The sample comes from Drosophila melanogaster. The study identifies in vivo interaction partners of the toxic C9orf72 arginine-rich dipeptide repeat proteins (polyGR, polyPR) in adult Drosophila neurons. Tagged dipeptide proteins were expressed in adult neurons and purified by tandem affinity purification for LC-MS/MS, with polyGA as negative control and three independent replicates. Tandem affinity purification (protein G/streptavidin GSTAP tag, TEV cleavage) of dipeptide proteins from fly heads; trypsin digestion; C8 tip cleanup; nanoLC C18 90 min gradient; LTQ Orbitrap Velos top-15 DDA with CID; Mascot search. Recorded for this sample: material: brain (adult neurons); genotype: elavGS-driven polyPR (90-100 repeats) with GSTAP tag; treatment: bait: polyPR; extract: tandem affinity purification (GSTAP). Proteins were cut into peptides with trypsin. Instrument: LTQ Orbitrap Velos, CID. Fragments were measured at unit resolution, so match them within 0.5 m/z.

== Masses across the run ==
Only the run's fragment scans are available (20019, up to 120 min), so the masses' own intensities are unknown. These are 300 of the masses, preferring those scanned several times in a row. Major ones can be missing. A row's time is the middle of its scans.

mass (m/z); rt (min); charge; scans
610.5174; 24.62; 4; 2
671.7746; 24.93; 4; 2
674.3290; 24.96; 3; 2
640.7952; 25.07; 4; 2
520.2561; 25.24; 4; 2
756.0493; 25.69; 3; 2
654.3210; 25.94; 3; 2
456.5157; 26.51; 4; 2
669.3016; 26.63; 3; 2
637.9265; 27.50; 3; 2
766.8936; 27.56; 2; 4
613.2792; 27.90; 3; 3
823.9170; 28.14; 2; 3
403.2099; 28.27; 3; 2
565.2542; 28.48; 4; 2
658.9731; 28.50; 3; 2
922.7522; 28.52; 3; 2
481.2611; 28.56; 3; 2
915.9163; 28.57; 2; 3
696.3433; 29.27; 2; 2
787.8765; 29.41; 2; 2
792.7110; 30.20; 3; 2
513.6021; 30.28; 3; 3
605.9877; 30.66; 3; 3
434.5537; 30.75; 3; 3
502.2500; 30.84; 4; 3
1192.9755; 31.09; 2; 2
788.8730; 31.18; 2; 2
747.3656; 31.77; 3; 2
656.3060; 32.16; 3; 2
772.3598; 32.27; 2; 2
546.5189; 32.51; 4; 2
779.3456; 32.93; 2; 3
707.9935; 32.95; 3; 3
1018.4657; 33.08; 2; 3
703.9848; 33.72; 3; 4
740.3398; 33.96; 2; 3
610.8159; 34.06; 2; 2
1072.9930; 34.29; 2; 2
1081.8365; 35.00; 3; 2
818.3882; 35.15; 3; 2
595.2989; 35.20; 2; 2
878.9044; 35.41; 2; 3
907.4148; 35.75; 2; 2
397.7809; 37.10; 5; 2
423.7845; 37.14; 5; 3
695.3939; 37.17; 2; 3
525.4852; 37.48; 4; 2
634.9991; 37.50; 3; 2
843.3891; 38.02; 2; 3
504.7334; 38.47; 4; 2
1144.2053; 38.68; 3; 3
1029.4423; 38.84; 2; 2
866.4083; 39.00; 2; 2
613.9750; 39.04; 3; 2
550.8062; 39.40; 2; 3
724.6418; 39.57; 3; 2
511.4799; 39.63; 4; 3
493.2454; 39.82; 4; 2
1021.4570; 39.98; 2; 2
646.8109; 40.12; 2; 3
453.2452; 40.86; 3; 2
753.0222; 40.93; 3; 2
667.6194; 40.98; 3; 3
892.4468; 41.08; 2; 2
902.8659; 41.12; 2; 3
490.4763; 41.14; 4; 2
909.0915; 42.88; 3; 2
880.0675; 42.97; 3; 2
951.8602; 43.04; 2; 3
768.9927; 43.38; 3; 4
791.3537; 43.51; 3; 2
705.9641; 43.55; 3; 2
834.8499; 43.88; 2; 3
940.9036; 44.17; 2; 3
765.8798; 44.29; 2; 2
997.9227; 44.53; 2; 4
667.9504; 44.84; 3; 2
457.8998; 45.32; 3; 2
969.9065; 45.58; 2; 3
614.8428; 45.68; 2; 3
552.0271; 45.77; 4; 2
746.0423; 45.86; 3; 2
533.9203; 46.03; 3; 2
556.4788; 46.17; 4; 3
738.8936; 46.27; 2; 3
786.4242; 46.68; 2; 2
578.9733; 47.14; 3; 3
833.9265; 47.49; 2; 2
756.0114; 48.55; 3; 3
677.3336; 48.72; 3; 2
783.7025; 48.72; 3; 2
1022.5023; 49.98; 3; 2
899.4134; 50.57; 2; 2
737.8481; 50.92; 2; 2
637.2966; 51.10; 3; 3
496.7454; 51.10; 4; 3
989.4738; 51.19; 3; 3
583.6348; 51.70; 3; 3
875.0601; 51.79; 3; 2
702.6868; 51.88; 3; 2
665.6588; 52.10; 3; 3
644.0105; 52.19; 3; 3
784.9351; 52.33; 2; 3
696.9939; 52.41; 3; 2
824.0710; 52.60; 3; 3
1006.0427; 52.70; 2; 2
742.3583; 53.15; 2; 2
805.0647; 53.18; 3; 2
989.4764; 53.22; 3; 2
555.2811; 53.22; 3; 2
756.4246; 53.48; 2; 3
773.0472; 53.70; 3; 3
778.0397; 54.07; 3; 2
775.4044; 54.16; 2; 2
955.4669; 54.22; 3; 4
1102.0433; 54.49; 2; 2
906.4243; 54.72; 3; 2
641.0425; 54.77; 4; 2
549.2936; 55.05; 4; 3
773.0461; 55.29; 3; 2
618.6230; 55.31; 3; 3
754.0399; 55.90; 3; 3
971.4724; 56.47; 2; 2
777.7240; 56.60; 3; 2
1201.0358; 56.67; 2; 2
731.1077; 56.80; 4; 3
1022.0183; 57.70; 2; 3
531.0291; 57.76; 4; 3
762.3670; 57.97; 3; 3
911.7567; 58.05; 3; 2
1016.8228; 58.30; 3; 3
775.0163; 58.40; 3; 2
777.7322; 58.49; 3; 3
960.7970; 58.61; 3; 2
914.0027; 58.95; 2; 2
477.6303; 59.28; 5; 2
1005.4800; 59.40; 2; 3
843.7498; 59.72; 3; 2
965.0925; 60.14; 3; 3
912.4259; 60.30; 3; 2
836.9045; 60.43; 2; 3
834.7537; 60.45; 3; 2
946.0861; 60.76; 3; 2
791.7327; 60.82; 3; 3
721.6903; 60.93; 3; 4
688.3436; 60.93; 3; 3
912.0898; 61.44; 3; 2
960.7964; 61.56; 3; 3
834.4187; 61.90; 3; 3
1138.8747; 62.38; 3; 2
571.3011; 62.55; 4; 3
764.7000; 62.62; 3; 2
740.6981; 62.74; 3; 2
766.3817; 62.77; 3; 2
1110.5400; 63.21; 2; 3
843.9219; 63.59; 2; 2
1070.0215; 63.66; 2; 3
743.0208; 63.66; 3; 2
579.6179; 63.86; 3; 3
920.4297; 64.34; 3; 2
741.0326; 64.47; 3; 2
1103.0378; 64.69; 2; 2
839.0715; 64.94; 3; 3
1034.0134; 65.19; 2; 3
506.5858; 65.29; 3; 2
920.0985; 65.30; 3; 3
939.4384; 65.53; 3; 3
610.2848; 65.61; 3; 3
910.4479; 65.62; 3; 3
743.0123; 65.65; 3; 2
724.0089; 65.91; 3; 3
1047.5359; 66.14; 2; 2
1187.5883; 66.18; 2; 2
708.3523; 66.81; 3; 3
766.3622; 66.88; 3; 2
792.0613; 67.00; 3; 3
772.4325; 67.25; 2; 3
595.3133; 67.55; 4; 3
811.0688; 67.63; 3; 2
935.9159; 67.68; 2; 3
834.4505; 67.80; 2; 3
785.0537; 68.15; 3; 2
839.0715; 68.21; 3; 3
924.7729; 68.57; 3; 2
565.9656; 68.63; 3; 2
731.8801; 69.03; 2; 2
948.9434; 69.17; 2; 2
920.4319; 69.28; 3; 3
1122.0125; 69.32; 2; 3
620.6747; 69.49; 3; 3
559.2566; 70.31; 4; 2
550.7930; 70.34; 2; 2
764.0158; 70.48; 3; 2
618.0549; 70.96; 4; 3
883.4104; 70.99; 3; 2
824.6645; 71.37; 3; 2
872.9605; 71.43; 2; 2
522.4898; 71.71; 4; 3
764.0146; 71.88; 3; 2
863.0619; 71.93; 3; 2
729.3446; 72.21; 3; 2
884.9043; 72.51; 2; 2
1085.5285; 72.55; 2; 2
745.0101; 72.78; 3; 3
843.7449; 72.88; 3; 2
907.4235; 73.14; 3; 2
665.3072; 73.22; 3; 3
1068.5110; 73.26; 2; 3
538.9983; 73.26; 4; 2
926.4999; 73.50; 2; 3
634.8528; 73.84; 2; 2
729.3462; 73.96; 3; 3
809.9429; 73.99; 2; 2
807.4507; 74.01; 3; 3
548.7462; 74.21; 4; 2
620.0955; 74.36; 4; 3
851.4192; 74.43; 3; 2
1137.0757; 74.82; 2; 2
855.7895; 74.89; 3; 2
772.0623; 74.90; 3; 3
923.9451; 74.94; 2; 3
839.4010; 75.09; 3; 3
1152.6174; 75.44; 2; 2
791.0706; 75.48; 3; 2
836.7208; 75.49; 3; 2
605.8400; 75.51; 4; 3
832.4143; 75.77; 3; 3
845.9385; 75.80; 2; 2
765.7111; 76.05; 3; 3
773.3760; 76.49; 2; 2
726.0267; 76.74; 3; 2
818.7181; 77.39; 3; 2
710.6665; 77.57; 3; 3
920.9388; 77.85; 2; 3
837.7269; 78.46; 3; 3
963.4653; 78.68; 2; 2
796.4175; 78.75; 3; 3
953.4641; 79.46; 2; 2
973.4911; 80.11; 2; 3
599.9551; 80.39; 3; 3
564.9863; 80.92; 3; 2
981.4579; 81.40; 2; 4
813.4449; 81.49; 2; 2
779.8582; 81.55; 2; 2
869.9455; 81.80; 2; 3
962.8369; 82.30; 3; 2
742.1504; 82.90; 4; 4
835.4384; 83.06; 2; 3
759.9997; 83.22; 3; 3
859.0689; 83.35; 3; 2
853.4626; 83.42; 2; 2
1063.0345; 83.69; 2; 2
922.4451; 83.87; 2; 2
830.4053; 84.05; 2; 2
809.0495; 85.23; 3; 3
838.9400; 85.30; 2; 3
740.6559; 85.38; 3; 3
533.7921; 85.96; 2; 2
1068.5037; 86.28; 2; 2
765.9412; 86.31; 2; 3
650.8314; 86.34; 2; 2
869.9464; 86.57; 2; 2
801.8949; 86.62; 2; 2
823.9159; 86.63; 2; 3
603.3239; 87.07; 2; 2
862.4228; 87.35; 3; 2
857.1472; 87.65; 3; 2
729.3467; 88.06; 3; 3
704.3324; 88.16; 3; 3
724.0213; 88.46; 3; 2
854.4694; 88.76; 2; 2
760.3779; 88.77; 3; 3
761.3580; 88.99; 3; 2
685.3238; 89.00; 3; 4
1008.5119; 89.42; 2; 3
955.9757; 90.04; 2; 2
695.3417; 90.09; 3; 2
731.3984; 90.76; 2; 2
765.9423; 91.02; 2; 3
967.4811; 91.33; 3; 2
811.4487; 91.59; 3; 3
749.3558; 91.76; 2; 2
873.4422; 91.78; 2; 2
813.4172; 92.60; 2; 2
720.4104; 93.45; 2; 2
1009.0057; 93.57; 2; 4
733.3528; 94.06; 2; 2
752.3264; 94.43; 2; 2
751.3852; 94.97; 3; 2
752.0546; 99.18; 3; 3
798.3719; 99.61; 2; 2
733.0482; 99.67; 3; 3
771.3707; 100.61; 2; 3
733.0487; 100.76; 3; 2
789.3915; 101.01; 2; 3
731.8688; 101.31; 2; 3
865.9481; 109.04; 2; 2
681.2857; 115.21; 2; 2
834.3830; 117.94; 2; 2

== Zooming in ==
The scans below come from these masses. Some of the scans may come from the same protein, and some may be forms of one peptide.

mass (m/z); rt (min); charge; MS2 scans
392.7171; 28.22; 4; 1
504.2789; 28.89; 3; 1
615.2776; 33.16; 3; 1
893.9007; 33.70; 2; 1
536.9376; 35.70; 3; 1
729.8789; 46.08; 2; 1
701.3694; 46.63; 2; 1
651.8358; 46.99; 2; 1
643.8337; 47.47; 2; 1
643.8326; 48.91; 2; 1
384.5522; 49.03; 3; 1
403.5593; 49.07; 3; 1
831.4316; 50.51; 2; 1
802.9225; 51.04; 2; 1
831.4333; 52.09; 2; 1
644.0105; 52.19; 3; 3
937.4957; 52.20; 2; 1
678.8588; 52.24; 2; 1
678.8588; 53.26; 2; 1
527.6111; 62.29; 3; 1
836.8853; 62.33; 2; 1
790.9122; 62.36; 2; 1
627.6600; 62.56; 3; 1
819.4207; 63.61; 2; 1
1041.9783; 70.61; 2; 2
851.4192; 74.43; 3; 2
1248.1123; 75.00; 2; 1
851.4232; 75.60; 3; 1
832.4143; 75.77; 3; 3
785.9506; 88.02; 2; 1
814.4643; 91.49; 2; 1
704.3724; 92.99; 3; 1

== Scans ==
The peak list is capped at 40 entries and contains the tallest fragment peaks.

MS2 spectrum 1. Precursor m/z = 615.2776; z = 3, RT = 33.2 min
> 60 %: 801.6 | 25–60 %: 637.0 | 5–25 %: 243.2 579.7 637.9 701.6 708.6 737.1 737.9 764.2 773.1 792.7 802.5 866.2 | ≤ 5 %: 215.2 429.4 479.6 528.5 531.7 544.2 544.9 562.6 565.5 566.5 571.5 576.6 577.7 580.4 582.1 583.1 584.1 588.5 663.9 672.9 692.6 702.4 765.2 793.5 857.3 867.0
Candidate: LEEAEGGAEH[+57.0215]QFEANR (prob. 0.50) or LEEAEGGAEHQFE[+57.0215]ANR (prob. 0.15)
Matched peaks under the best match: 764.2 y6, 579.7 y9²⁺, 637.0 y11²⁺, 701.6 y12²⁺, 737.1 y13²⁺, 801.6 y14²⁺, 866.2 y15²⁺, 243.2 b2, 792.7 y14-H2O²⁺ or y14-NH3²⁺, 765.2 y6+i

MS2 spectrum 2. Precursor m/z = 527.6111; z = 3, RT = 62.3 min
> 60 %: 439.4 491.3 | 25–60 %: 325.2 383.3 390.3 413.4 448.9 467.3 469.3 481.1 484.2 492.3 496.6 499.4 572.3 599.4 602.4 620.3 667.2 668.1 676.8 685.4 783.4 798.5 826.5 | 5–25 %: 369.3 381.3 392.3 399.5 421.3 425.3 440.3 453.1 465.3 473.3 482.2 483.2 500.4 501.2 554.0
Candidate: LDETIILYETSQR (prob. 0.99)
Matched peaks: 390.3 y3, 491.3 y4, 620.3 y5, 783.4 y6, 392.3 y6²⁺, 448.9 y7²⁺, 676.8 y11²⁺, 572.3 b5, 685.4 b6, 798.5 b7, 481.1 b8²⁺, 473.3 y4-H2O, 602.4 y5-H2O, 492.3 y4+i

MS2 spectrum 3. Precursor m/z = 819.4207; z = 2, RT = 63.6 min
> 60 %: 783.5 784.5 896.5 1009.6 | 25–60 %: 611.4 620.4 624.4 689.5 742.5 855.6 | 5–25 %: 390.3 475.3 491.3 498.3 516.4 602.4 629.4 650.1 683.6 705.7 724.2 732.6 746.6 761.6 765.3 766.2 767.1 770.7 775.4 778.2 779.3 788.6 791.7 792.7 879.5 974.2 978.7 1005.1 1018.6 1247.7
Relative to scan 2, this peptide measures about 57.02 Da heavier. The peaks in common include scan 2's y3, y4, y5 and y6. Shifted by that mass: that scan's b5 to 629.4, b6 to 742.5, b7 to 855.6.
Candidate: [+57.0215]-LDETIILYETSQR (prob. 0.50) or LDE[+57.0215]TIILYETSQR (prob. 0.10) or LD[+57.0215]ETIILYETSQR (prob. 0.05)
Matched peaks under the best match: 390.3 y3, 491.3 y4, 620.4 y5, 783.5 y6, 896.5 y7, 1009.6 y8, 516.4 b4, 629.4 b5, 742.5 b6, 855.6 b7, 1018.6 b8, 602.4 y5-H2O, 879.5 y7-NH3, 498.3 b4-H2O, 611.4 b5-H2O, 784.5 y6+i

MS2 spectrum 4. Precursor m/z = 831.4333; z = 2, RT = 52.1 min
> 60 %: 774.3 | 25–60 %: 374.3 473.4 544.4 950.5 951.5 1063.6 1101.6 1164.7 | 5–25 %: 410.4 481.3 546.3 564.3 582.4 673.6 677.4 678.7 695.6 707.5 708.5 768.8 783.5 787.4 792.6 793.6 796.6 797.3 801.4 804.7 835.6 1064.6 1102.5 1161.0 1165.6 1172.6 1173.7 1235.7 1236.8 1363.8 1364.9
Candidate: [+57.0215]-QLQATLDQYAVAQR (prob. 0.30)
Matched peaks: 374.3 y3, 473.4 y4, 544.4 y5, 707.5 y6, 835.6 y7, 950.5 y8, 1063.6 y9, 1164.7 y10, 1235.7 y11, 1363.8 y12, 410.4 b3-NH3, 481.3 b4-NH3, 582.4 b5-NH3, 695.6 b6-NH3, 1101.6 b9-NH3, 1172.6 b10-NH3, 708.5 y6+i, 951.5 y8+i, 1064.6 y9+i, 1102.5 b9-NH3+i, 1165.6 y10+i, 1173.7 b10-NH3+i, 1236.8 y11+i, 1364.9 y12+i

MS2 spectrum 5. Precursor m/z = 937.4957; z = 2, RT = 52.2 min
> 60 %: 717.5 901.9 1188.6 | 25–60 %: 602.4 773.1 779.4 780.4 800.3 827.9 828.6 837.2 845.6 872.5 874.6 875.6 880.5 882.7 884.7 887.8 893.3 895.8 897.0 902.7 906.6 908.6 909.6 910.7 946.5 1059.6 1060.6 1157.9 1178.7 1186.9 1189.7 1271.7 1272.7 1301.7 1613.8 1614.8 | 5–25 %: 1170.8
Candidate: LSQENIELTKDVQDLK with an M+1 precursor (prob. 0.95)
Matched peaks: 602.4 y5, 717.5 y6, 845.6 y7, 946.5 y8, 1059.6 y9, 1188.6 y10, 1301.7 y11, 773.1 y13²⁺, 837.2 y14²⁺, 880.5 y15²⁺, 1271.7 b11, 1613.8 b14, 1170.8 y10-H2O, 1060.6 y9+i, 1189.7 y10+i, 1614.8 b14+i

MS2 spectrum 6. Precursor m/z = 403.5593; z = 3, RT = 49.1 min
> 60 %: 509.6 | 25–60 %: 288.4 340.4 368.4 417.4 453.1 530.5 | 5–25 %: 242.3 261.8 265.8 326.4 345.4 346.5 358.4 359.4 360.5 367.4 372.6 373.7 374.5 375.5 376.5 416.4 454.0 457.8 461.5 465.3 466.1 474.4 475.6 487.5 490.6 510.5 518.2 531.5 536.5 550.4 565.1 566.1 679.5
Candidate: LH[+57.0215]ELELELR (prob. 0.20) or [+57.0215]-LHELELELR (prob. 0.10) or LHE[+57.0215]LELELR (prob. 0.10)
Matched peaks under the best match: 288.4 y2, 417.4 y3, 530.5 y4, 265.8 y4²⁺, 550.4 b4, 679.5 b5, 340.4 b5²⁺, 461.5 b7²⁺, 531.5 y4+i

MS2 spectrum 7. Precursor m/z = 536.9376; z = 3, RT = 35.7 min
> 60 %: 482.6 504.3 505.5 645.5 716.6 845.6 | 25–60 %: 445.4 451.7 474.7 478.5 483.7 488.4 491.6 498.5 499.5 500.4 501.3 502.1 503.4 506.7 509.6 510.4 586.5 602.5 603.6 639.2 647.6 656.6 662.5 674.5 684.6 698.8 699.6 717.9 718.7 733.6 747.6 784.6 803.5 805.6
Candidate: [+57.0215]-RTVELQYEEAASR (prob. 0.70) or RTVE[+57.0215]LQYEEAASR (prob. 0.10)
Matched peaks under the best match: 603.6 b9²⁺, 674.5 b11²⁺, 717.9 b12²⁺

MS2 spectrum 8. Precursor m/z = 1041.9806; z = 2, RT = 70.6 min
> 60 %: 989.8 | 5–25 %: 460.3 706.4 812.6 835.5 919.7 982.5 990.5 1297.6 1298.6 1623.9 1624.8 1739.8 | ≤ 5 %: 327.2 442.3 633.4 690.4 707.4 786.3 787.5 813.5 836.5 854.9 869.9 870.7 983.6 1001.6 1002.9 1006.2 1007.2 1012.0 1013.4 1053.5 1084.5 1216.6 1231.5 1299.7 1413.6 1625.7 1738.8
Candidate: [+57.0215]-STVDPNDPFAFEGPEIYK (prob. 0.35)
Matched peaks: 706.4 y6, 835.5 y7, 982.5 y8, 1053.5 y9, 1297.6 y11, 1623.9 y14, 812.6 y14²⁺, 1738.8 y15, 869.9 y15²⁺, 919.7 y16²⁺, 460.3 b4, 786.3 b7, 327.2 b3-H2O, 442.3 b4-H2O, 1013.4 b9-NH3, 1084.5 b10-NH3, 1231.5 b11-NH3, 707.4 y6+i, 836.5 y7+i, 983.6 y8+i, 1298.6 y11+i, 1624.8 y14+i, 1739.8 y15+i

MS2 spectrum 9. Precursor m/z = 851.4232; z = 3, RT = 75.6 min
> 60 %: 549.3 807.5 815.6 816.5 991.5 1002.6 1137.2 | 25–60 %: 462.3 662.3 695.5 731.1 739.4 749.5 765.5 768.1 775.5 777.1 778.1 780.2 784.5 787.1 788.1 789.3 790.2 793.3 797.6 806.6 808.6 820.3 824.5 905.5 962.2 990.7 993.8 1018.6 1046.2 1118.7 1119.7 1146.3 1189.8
Candidate: no confident match

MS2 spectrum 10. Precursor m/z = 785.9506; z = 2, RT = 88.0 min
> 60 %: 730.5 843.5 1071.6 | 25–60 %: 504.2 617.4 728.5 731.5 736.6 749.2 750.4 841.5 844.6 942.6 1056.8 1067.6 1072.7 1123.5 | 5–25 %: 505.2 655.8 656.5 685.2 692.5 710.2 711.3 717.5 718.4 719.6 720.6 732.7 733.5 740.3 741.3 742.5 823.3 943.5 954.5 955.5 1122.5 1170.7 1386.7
Candidate: LASEVEVLIIDLEK (prob. 0.99)
Matched peaks: 504.2 y4, 617.4 y5, 730.5 y6, 843.5 y7, 942.6 y8, 1071.6 y9, 1170.7 y10, 1386.7 y12, 728.5 b7, 841.5 b8, 954.5 b9, 1067.6 b10, 505.2 y4+i, 731.5 y6+i, 844.6 y7+i, 943.5 y8+i, 955.5 b9+i, 1072.7 y9+i

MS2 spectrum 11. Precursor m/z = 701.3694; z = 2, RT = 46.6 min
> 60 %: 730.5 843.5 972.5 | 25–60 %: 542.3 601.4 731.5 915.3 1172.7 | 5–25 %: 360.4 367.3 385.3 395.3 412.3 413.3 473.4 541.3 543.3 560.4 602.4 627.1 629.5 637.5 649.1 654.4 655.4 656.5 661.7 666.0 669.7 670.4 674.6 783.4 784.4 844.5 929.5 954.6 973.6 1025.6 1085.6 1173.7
Candidate: QTSIEIEQLNAR (prob. 0.99)
Matched peaks: 360.4 y3, 473.4 y4, 601.4 y5, 730.5 y6, 843.5 y7, 972.5 y8, 1085.6 y9, 1172.7 y10, 637.5 y11²⁺, 929.5 b8, 954.6 y8-H2O, 412.3 b4-H2O, 413.3 b4-NH3, 541.3 b5-H2O, 542.3 b5-NH3, 654.4 b6-H2O, 655.4 b6-NH3, 783.4 b7-H2O, 1025.6 b9-NH3, 543.3 b5-NH3+i, 602.4 y5+i, 656.5 b6-NH3+i, 731.5 y6+i, 844.5 y7+i, 973.6 y8+i, 1173.7 y10+i

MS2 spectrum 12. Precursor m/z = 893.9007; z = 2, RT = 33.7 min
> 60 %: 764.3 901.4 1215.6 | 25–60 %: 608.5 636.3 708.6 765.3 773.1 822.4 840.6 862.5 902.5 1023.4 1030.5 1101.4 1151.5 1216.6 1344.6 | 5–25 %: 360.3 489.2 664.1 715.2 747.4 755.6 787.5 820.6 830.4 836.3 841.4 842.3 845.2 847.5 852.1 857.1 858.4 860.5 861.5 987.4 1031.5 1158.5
Candidate: LEEAEGGAEHQFEANR (prob. 0.99)
Matched peaks: 360.3 y3, 489.2 y4, 636.3 y5, 764.3 y6, 901.4 y7, 1030.5 y8, 1101.4 y9, 1158.5 y10, 1215.6 y11, 608.5 y11²⁺, 1344.6 y12, 708.6 y13²⁺, 773.1 y14²⁺, 1023.4 b10, 1151.5 b11, 747.4 y6-NH3, 858.4 a9, 765.3 y6+i, 902.5 y7+i, 1031.5 y8+i, 1216.6 y11+i

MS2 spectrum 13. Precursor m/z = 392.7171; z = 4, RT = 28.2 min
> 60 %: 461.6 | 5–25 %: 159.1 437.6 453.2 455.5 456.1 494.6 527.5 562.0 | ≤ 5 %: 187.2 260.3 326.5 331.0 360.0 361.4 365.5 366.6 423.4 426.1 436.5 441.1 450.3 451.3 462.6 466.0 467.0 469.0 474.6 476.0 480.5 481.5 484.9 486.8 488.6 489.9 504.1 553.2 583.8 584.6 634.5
Candidate: SVNTLEKH[+57.0215]NVELK (prob. 0.35) or SVNTLEKHNVE[+57.0215]LK (prob. 0.30) or SVNTLE[+57.0215]KHNVELK (prob. 0.05)
Matched peaks under the best match: 260.3 y2, 461.6 y11³⁺, 494.6 y12³⁺, 187.2 b2, 455.5 y11-H2O³⁺

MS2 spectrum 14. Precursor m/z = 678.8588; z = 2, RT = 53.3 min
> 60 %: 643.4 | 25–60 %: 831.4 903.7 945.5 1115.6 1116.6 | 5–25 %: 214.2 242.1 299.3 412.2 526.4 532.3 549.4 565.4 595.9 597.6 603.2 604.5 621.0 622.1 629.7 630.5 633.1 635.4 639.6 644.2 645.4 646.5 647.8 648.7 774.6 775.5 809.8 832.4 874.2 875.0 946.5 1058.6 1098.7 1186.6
Candidate: [+57.0215]-LAGLNGELEEVR (prob. 0.65)
Matched peaks: 532.3 y4, 645.4 y5, 831.4 y7, 945.5 y8, 1058.6 y9, 1115.6 y10, 1186.6 y11, 242.1 b2, 299.3 b3, 412.2 b4, 526.4 b5, 549.4 y10-H2O²⁺, 565.4 b6-H2O, 214.2 a2, 832.4 y7+i, 946.5 y8+i, 1116.6 y10+i

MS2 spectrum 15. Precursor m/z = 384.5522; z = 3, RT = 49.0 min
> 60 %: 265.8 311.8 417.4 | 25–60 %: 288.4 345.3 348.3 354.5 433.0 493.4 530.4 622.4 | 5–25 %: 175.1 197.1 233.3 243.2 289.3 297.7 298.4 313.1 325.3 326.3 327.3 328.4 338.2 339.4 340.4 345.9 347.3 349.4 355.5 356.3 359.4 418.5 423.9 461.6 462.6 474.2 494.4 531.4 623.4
Candidate: LHELELELR (prob. 0.99)
Matched peaks: 175.1 y1, 288.4 y2, 417.4 y3, 530.4 y4, 265.8 y4²⁺, 493.4 b4, 622.4 b5, 311.8 b5²⁺, 433.0 b7²⁺, 359.4 b6-H2O²⁺, 423.9 b7-H2O²⁺, 418.5 y3+i, 494.4 b4+i, 531.4 y4+i, 623.4 b5+i

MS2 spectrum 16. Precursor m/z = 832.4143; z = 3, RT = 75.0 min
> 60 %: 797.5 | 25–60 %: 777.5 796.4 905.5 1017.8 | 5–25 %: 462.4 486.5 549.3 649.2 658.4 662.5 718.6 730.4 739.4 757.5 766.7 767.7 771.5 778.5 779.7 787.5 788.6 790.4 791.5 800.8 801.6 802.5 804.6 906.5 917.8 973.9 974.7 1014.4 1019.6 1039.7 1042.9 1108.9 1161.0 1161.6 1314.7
Candidate: ATSTGPGTADVNIEYIQDLSSLSR (prob. 0.90)
Matched peaks: 462.4 y4, 549.3 y5, 662.5 y6, 777.5 y7, 905.5 y8, 1039.7 y19²⁺, 1314.7 b14, 739.4 b15²⁺, 796.4 b16²⁺, 917.8 b18²⁺, 973.9 b19²⁺, 1017.8 b20²⁺, 730.4 b15-H2O²⁺, 778.5 y7+i, 906.5 y8+i

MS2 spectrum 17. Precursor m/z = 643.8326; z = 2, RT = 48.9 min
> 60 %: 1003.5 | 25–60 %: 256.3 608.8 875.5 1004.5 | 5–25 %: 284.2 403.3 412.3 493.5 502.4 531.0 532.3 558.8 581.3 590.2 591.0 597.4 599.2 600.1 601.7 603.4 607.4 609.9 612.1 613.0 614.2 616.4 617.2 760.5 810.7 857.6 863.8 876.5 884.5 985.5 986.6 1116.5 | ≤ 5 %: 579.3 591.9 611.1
Candidate: [+57.0215]-LLQDDLEVER (prob. 0.70)
Matched peaks: 403.3 y3, 532.3 y4, 760.5 y6, 875.5 y7, 1003.5 y8, 502.4 y8²⁺, 1116.5 y9, 558.8 y9²⁺, 284.2 b2, 412.3 b3, 884.5 b7, 985.5 y8-H2O, 986.6 y8-NH3, 256.3 a2, 876.5 y7+i, 1004.5 y8+i

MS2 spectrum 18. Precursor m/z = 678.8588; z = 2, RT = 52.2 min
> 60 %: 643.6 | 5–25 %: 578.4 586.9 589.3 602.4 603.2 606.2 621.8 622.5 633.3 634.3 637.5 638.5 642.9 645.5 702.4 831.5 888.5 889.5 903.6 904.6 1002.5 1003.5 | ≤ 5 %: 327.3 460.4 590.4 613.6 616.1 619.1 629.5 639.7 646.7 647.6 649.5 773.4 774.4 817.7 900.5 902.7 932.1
Candidate: LAGLNGELEE[+57.0215]VR (prob. 0.60) or LAGLNGELE[+57.0215]EVR (prob. 0.10)
Matched peaks under the best match: 460.4 y3, 589.3 y4, 702.4 y5, 831.5 y6, 888.5 y7, 1002.5 y8, 586.9 y10²⁺, 622.5 y11²⁺, 327.3 a4, 590.4 y4+i, 889.5 y7+i, 1003.5 y8+i

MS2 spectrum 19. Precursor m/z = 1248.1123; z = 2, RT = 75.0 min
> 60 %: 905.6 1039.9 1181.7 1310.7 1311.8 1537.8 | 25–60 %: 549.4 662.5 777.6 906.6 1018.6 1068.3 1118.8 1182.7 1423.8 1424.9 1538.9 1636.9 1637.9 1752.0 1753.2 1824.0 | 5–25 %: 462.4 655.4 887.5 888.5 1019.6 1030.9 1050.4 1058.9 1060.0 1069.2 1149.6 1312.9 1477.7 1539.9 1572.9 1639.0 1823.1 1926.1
Same neutral mass as scan 16, in a different charge state and at about the same time. Shared peaks include that scan's y4, y5, y6, y7, y8 and y19²⁺.
Candidate: ATSTGPGTADVNIEYIQDLSSLSR (prob. 0.99)
Matched peaks: 462.4 y4, 549.4 y5, 662.5 y6, 777.6 y7, 905.6 y8, 1018.6 y9, 1181.7 y10, 1310.7 y11, 1423.8 y12, 1537.8 y13, 1636.9 y14, 1752.0 y15, 1823.1 y16, 1039.9 y19²⁺, 1068.3 y20²⁺, 1118.8 y21²⁺, 1477.7 b15, 887.5 y8-H2O, 655.4 b8-H2O, 1572.9 b16-H2O, 906.6 y8+i, 1019.6 y9+i, 1182.7 y10+i, 1311.8 y11+i, 1424.9 y12+i, 1538.9 y13+i, 1637.9 y14+i, 1753.2 y15+i

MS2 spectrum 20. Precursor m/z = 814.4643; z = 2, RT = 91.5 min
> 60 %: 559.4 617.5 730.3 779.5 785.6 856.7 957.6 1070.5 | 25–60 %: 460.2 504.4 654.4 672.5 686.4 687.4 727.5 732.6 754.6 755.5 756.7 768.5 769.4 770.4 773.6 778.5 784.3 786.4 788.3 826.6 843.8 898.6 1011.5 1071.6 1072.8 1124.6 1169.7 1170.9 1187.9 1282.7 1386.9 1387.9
Candidate: [+57.0215]-LASEVEVLIIDLEK (prob. 0.40) or LASE[+57.0215]VEVLIIDLEK (prob. 0.25)
Matched peaks under the best match: 504.4 y4, 617.5 y5, 730.3 y6, 843.8 y7, 1170.9 y10, 1386.9 y12, 686.4 b6, 785.6 b7, 898.6 b8, 1011.5 b9, 1124.6 b10, 826.6 y7-NH3, 786.4 b7+i

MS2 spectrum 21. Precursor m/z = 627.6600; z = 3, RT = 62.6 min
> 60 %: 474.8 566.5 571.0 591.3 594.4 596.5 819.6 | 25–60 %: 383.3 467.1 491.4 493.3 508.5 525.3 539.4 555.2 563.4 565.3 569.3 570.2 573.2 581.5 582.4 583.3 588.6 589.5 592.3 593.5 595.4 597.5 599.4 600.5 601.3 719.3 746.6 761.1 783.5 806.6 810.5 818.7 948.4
Candidate: [+57.0215]-SRLDETIILYETSQR (prob. 0.25) or SRLDE[+57.0215]TIILYETSQR (prob. 0.05) or SRLD[+57.0215]ETIILYETSQR (prob. 0.05)
Matched peaks under the best match: 491.4 y4, 783.5 y6, 493.3 b8²⁺, 746.6 b12²⁺

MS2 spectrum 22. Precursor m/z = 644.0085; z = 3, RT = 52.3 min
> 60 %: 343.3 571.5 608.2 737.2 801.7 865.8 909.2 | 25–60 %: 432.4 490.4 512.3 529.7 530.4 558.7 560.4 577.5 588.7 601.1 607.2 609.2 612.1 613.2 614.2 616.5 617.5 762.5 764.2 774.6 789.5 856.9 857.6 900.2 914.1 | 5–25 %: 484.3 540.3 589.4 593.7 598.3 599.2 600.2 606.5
Candidate: LSQENIELTKDVQD[+57.0215]LK (prob. 0.65)
Matched peaks: 432.4 y3, 560.4 y4, 774.6 y6, 558.7 y9²⁺, 737.2 y12²⁺, 801.7 y13²⁺, 865.8 y14²⁺, 577.5 y14³⁺, 909.2 y15²⁺, 606.5 y15³⁺

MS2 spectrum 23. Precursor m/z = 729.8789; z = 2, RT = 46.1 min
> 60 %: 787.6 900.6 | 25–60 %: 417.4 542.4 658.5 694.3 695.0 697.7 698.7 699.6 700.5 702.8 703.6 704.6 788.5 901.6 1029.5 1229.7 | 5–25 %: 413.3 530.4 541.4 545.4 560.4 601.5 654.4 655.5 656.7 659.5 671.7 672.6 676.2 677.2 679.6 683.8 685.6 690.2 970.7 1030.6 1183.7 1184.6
Candidate: no peptide assigned

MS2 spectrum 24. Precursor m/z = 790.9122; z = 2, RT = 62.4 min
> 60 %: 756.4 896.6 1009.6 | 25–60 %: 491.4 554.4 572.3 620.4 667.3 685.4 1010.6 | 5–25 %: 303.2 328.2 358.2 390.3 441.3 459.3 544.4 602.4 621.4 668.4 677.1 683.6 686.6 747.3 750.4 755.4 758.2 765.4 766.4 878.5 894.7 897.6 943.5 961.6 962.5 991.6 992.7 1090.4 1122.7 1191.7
Same neutral mass as scan 2, in a different charge state and at about the same time. Recurring here: scan 2's b5, b6, y3, y4, y5 and y11²⁺.
Candidate: LDETIILYETSQR (prob. 0.99)
Matched peaks: 303.2 y2, 390.3 y3, 491.4 y4, 620.4 y5, 896.6 y7, 1009.6 y8, 1122.7 y9, 677.1 y11²⁺, 358.2 b3, 459.3 b4, 572.3 b5, 685.4 b6, 961.6 b8, 1191.7 b10, 765.4 y6-H2O, 878.5 y7-H2O, 991.6 y8-H2O, 441.3 b4-H2O, 554.4 b5-H2O, 943.5 b8-H2O, 544.4 a5, 621.4 y5+i, 686.6 b6+i, 897.6 y7+i, 962.5 b8+i, 1010.6 y8+i

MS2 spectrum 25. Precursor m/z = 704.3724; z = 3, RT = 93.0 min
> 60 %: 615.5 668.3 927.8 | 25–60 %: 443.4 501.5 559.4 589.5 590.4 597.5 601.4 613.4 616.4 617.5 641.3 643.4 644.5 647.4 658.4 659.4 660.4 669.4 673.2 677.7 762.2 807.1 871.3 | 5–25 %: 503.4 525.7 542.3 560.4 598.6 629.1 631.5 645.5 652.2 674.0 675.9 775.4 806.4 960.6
Candidate: [+57.0215]-SLLESSLHQVEIELDSVR (prob. 0.40)
Matched peaks: 589.5 y5, 960.6 y8, 806.4 y14²⁺, 871.3 y15²⁺, 927.8 y16²⁺, 641.3 b11²⁺, 762.2 b13²⁺

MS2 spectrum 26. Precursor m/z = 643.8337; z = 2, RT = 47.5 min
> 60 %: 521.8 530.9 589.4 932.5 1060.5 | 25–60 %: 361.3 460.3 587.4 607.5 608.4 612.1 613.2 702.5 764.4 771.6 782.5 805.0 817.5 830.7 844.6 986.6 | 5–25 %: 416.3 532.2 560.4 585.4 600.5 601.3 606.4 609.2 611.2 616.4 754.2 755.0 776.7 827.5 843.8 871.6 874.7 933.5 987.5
Candidate: LLQDDLEVE[+57.0215]R (prob. 0.70)
Matched peaks: 361.3 y2, 460.3 y3, 589.4 y4, 702.5 y5, 817.5 y6, 932.5 y7, 1060.5 y8, 530.9 y8²⁺, 587.4 y9²⁺, 585.4 b5, 827.5 b7, 933.5 y7+i

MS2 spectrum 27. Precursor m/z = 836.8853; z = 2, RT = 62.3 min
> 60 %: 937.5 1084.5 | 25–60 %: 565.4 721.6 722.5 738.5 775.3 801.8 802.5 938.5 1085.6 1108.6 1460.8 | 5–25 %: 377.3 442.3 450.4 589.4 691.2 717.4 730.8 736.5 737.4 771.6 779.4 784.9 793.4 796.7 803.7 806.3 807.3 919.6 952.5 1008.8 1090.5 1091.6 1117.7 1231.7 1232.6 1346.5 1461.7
Candidate: LVNDFFDTGVDTDKS (prob. 0.99)
Matched peaks: 450.4 y4, 565.4 y5, 721.6 y7, 937.5 y9, 1084.5 y10, 1231.7 y11, 1346.5 y12, 1460.8 y13, 730.8 y13²⁺, 442.3 b4, 589.4 b5, 736.5 b6, 952.5 b8, 1108.6 b10, 919.6 y9-H2O, 771.6 y14-H2O²⁺, 722.5 y7+i, 938.5 y9+i, 1085.6 y10+i, 1232.6 y11+i, 1461.7 y13+i

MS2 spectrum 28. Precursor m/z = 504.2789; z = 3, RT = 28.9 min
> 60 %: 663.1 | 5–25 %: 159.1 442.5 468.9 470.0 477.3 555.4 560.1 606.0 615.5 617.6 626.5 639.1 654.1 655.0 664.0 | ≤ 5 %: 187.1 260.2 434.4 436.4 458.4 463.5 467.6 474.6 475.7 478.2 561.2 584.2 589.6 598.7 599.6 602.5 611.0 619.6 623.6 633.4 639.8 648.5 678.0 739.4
Candidate: SVNTLEKHNVELK (prob. 0.99)
Matched peaks: 260.2 y2, 602.5 y5, 739.4 y6, 434.4 y7²⁺, 555.4 y9²⁺, 606.0 y10²⁺, 663.1 y11²⁺, 187.1 b2, 626.5 b11²⁺, 654.1 y11-H2O²⁺, 159.1 a2

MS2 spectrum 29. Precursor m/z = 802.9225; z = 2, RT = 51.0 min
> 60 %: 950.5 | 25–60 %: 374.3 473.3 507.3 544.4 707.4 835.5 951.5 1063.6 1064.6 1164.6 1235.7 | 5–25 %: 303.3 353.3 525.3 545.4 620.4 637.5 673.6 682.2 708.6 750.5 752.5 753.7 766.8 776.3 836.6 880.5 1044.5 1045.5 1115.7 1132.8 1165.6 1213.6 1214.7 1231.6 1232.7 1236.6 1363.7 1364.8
Candidate: QLQATLDQYAVAQR (prob. 0.99)
Matched peaks: 303.3 y2, 374.3 y3, 473.3 y4, 544.4 y5, 707.4 y6, 835.5 y7, 950.5 y8, 1063.6 y9, 1164.6 y10, 1235.7 y11, 1363.7 y12, 1231.6 b11, 353.3 b3-NH3, 525.3 b5-NH3, 637.5 b6-H2O, 880.5 b8-H2O, 1044.5 b9-NH3, 1213.6 b11-H2O, 545.4 y5+i, 708.6 y6+i, 836.6 y7+i, 951.5 y8+i, 1064.6 y9+i, 1165.6 y10+i, 1232.7 b11+i, 1236.6 y11+i, 1364.8 y12+i

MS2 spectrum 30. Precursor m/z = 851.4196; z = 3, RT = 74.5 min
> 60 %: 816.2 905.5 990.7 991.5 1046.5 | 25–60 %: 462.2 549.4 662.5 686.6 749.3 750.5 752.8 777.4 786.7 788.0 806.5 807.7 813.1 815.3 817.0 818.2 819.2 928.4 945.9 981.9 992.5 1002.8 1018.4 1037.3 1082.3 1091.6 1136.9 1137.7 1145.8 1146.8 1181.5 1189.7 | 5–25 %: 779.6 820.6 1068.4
Candidate: [+57.0215]-ATSTGPGTADVNIEYIQDLSSLSR (prob. 0.25) or ATSTGPGTAD[+57.0215]VNIEYIQDLSSLSR (prob. 0.10) or ATSTGPGTADVNIE[+57.0215]YIQDLSSLSR (prob. 0.05)
Matched peaks under the best match: 462.2 y4, 549.4 y5, 662.5 y6, 777.4 y7, 905.5 y8, 1018.4 y9, 819.2 y14²⁺, 1068.4 y20²⁺, 686.6 b14²⁺, 945.9 b18²⁺, 1002.8 b19²⁺, 1145.8 b22²⁺, 1189.7 b23²⁺, 815.3 b16-H2O²⁺

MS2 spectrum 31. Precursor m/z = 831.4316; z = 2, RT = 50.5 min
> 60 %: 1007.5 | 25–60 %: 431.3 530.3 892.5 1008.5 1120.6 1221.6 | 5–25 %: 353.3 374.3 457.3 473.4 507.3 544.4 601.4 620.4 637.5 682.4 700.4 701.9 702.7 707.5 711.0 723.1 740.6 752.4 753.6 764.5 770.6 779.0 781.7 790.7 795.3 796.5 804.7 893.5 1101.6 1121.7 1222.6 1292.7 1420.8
Candidate: no peptide assigned

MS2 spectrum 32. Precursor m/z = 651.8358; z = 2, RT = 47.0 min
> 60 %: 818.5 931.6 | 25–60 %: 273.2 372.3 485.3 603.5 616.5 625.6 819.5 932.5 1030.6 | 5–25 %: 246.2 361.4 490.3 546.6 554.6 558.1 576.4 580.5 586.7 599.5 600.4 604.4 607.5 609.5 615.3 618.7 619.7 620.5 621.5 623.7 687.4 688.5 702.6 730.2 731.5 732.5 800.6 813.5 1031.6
Candidate: [+57.0215]-SQVISQLEDAR (prob. 0.50)
Matched peaks: 246.2 y2, 361.4 y3, 490.3 y4, 603.5 y5, 731.5 y6, 818.5 y7, 931.6 y8, 1030.6 y9, 273.2 b2, 372.3 b3, 485.3 b4, 813.5 b7, 604.4 y5+i, 732.5 y6+i, 819.5 y7+i, 932.5 y8+i, 1031.6 y9+i

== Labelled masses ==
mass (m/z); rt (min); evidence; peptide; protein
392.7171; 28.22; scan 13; SVNTLEKH[+57.0215]NVELK (only a guess); Prm, if the peptide is right
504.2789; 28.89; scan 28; SVNTLEKHNVELK; Prm
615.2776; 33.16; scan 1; LEEAEGGAEH[+57.0215]QFEANR (uncertain); Prm, if the peptide is right
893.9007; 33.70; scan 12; LEEAEGGAEHQFEANR; Prm
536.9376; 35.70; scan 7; [+57.0215]-RTVELQYEEAASR (site uncertain); Prm
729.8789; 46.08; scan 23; unknown; -
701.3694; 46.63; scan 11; QTSIEIEQLNAR; Prm
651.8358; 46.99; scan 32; [+57.0215]-SQVISQLEDAR (uncertain); Prm, if the peptide is right
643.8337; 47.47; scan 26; LLQDDLEVE[+57.0215]R (uncertain); Prm, if the peptide is right
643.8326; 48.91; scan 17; [+57.0215]-LLQDDLEVER (uncertain); Prm, if the peptide is right
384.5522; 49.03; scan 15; LHELELELR; Prm
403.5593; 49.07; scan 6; LH[+57.0215]ELELELR (only a guess); Prm, if the peptide is right
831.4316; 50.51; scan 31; unknown; -
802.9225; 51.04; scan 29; QLQATLDQYAVAQR; Prm
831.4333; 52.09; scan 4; [+57.0215]-QLQATLDQYAVAQR (only a guess); Prm, if the peptide is right
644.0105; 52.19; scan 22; LSQENIELTKDVQD[+57.0215]LK (uncertain); Prm, if the peptide is right
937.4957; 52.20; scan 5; LSQENIELTKDVQDLK with an M+1 precursor; Prm
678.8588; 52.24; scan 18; LAGLNGELEE[+57.0215]VR (uncertain); Prm, if the peptide is right
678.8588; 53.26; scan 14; [+57.0215]-LAGLNGELEEVR (uncertain); Prm, if the peptide is right
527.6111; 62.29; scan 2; LDETIILYETSQR; Prm
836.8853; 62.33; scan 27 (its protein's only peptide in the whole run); LVNDFFDTGVDTDKS; Ldsdh1 (rests on one peptide)
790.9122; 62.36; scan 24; LDETIILYETSQR; Prm
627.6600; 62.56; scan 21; [+57.0215]-SRLDETIILYETSQR (only a guess); Prm, if the peptide is right
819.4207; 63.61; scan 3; [+57.0215]-LDETIILYETSQR (uncertain); Prm, if the peptide is right
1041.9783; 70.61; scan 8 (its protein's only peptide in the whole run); [+57.0215]-STVDPNDPFAFEGPEIYK (only a guess); Nap1, if the peptide is right (rests on one peptide)
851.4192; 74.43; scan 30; [+57.0215]-ATSTGPGTADVNIEYIQDLSSLSR (only a guess); Prm, if the peptide is right
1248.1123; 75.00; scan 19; ATSTGPGTADVNIEYIQDLSSLSR; Prm
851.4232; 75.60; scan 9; unknown; -
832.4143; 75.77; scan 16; ATSTGPGTADVNIEYIQDLSSLSR; Prm
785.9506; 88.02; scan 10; LASEVEVLIIDLEK; Prm
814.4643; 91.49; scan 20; [+57.0215]-LASEVEVLIIDLEK (only a guess); Prm, if the peptide is right
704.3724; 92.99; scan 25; [+57.0215]-SLLESSLHQVEIELDSVR (only a guess); Prm, if the peptide is right

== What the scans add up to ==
- Scans 2, 5, 7, 10, 11, 12, 15, 16, 19, 24, 28 and 29: 10 peptides of Paramyosin, long form (Prm, P35415). These scans cover residues 16-39, 79-94, 209-224, 350-363, 374-386, 389-401, 452-460, 518-529, 593-606 and 630-642 of its 879 residues. Scans 1, 3, 4, 6, 13, 14, 17, 18, 20, 21, 22, 25, 26, 30 and 32 may belong here too.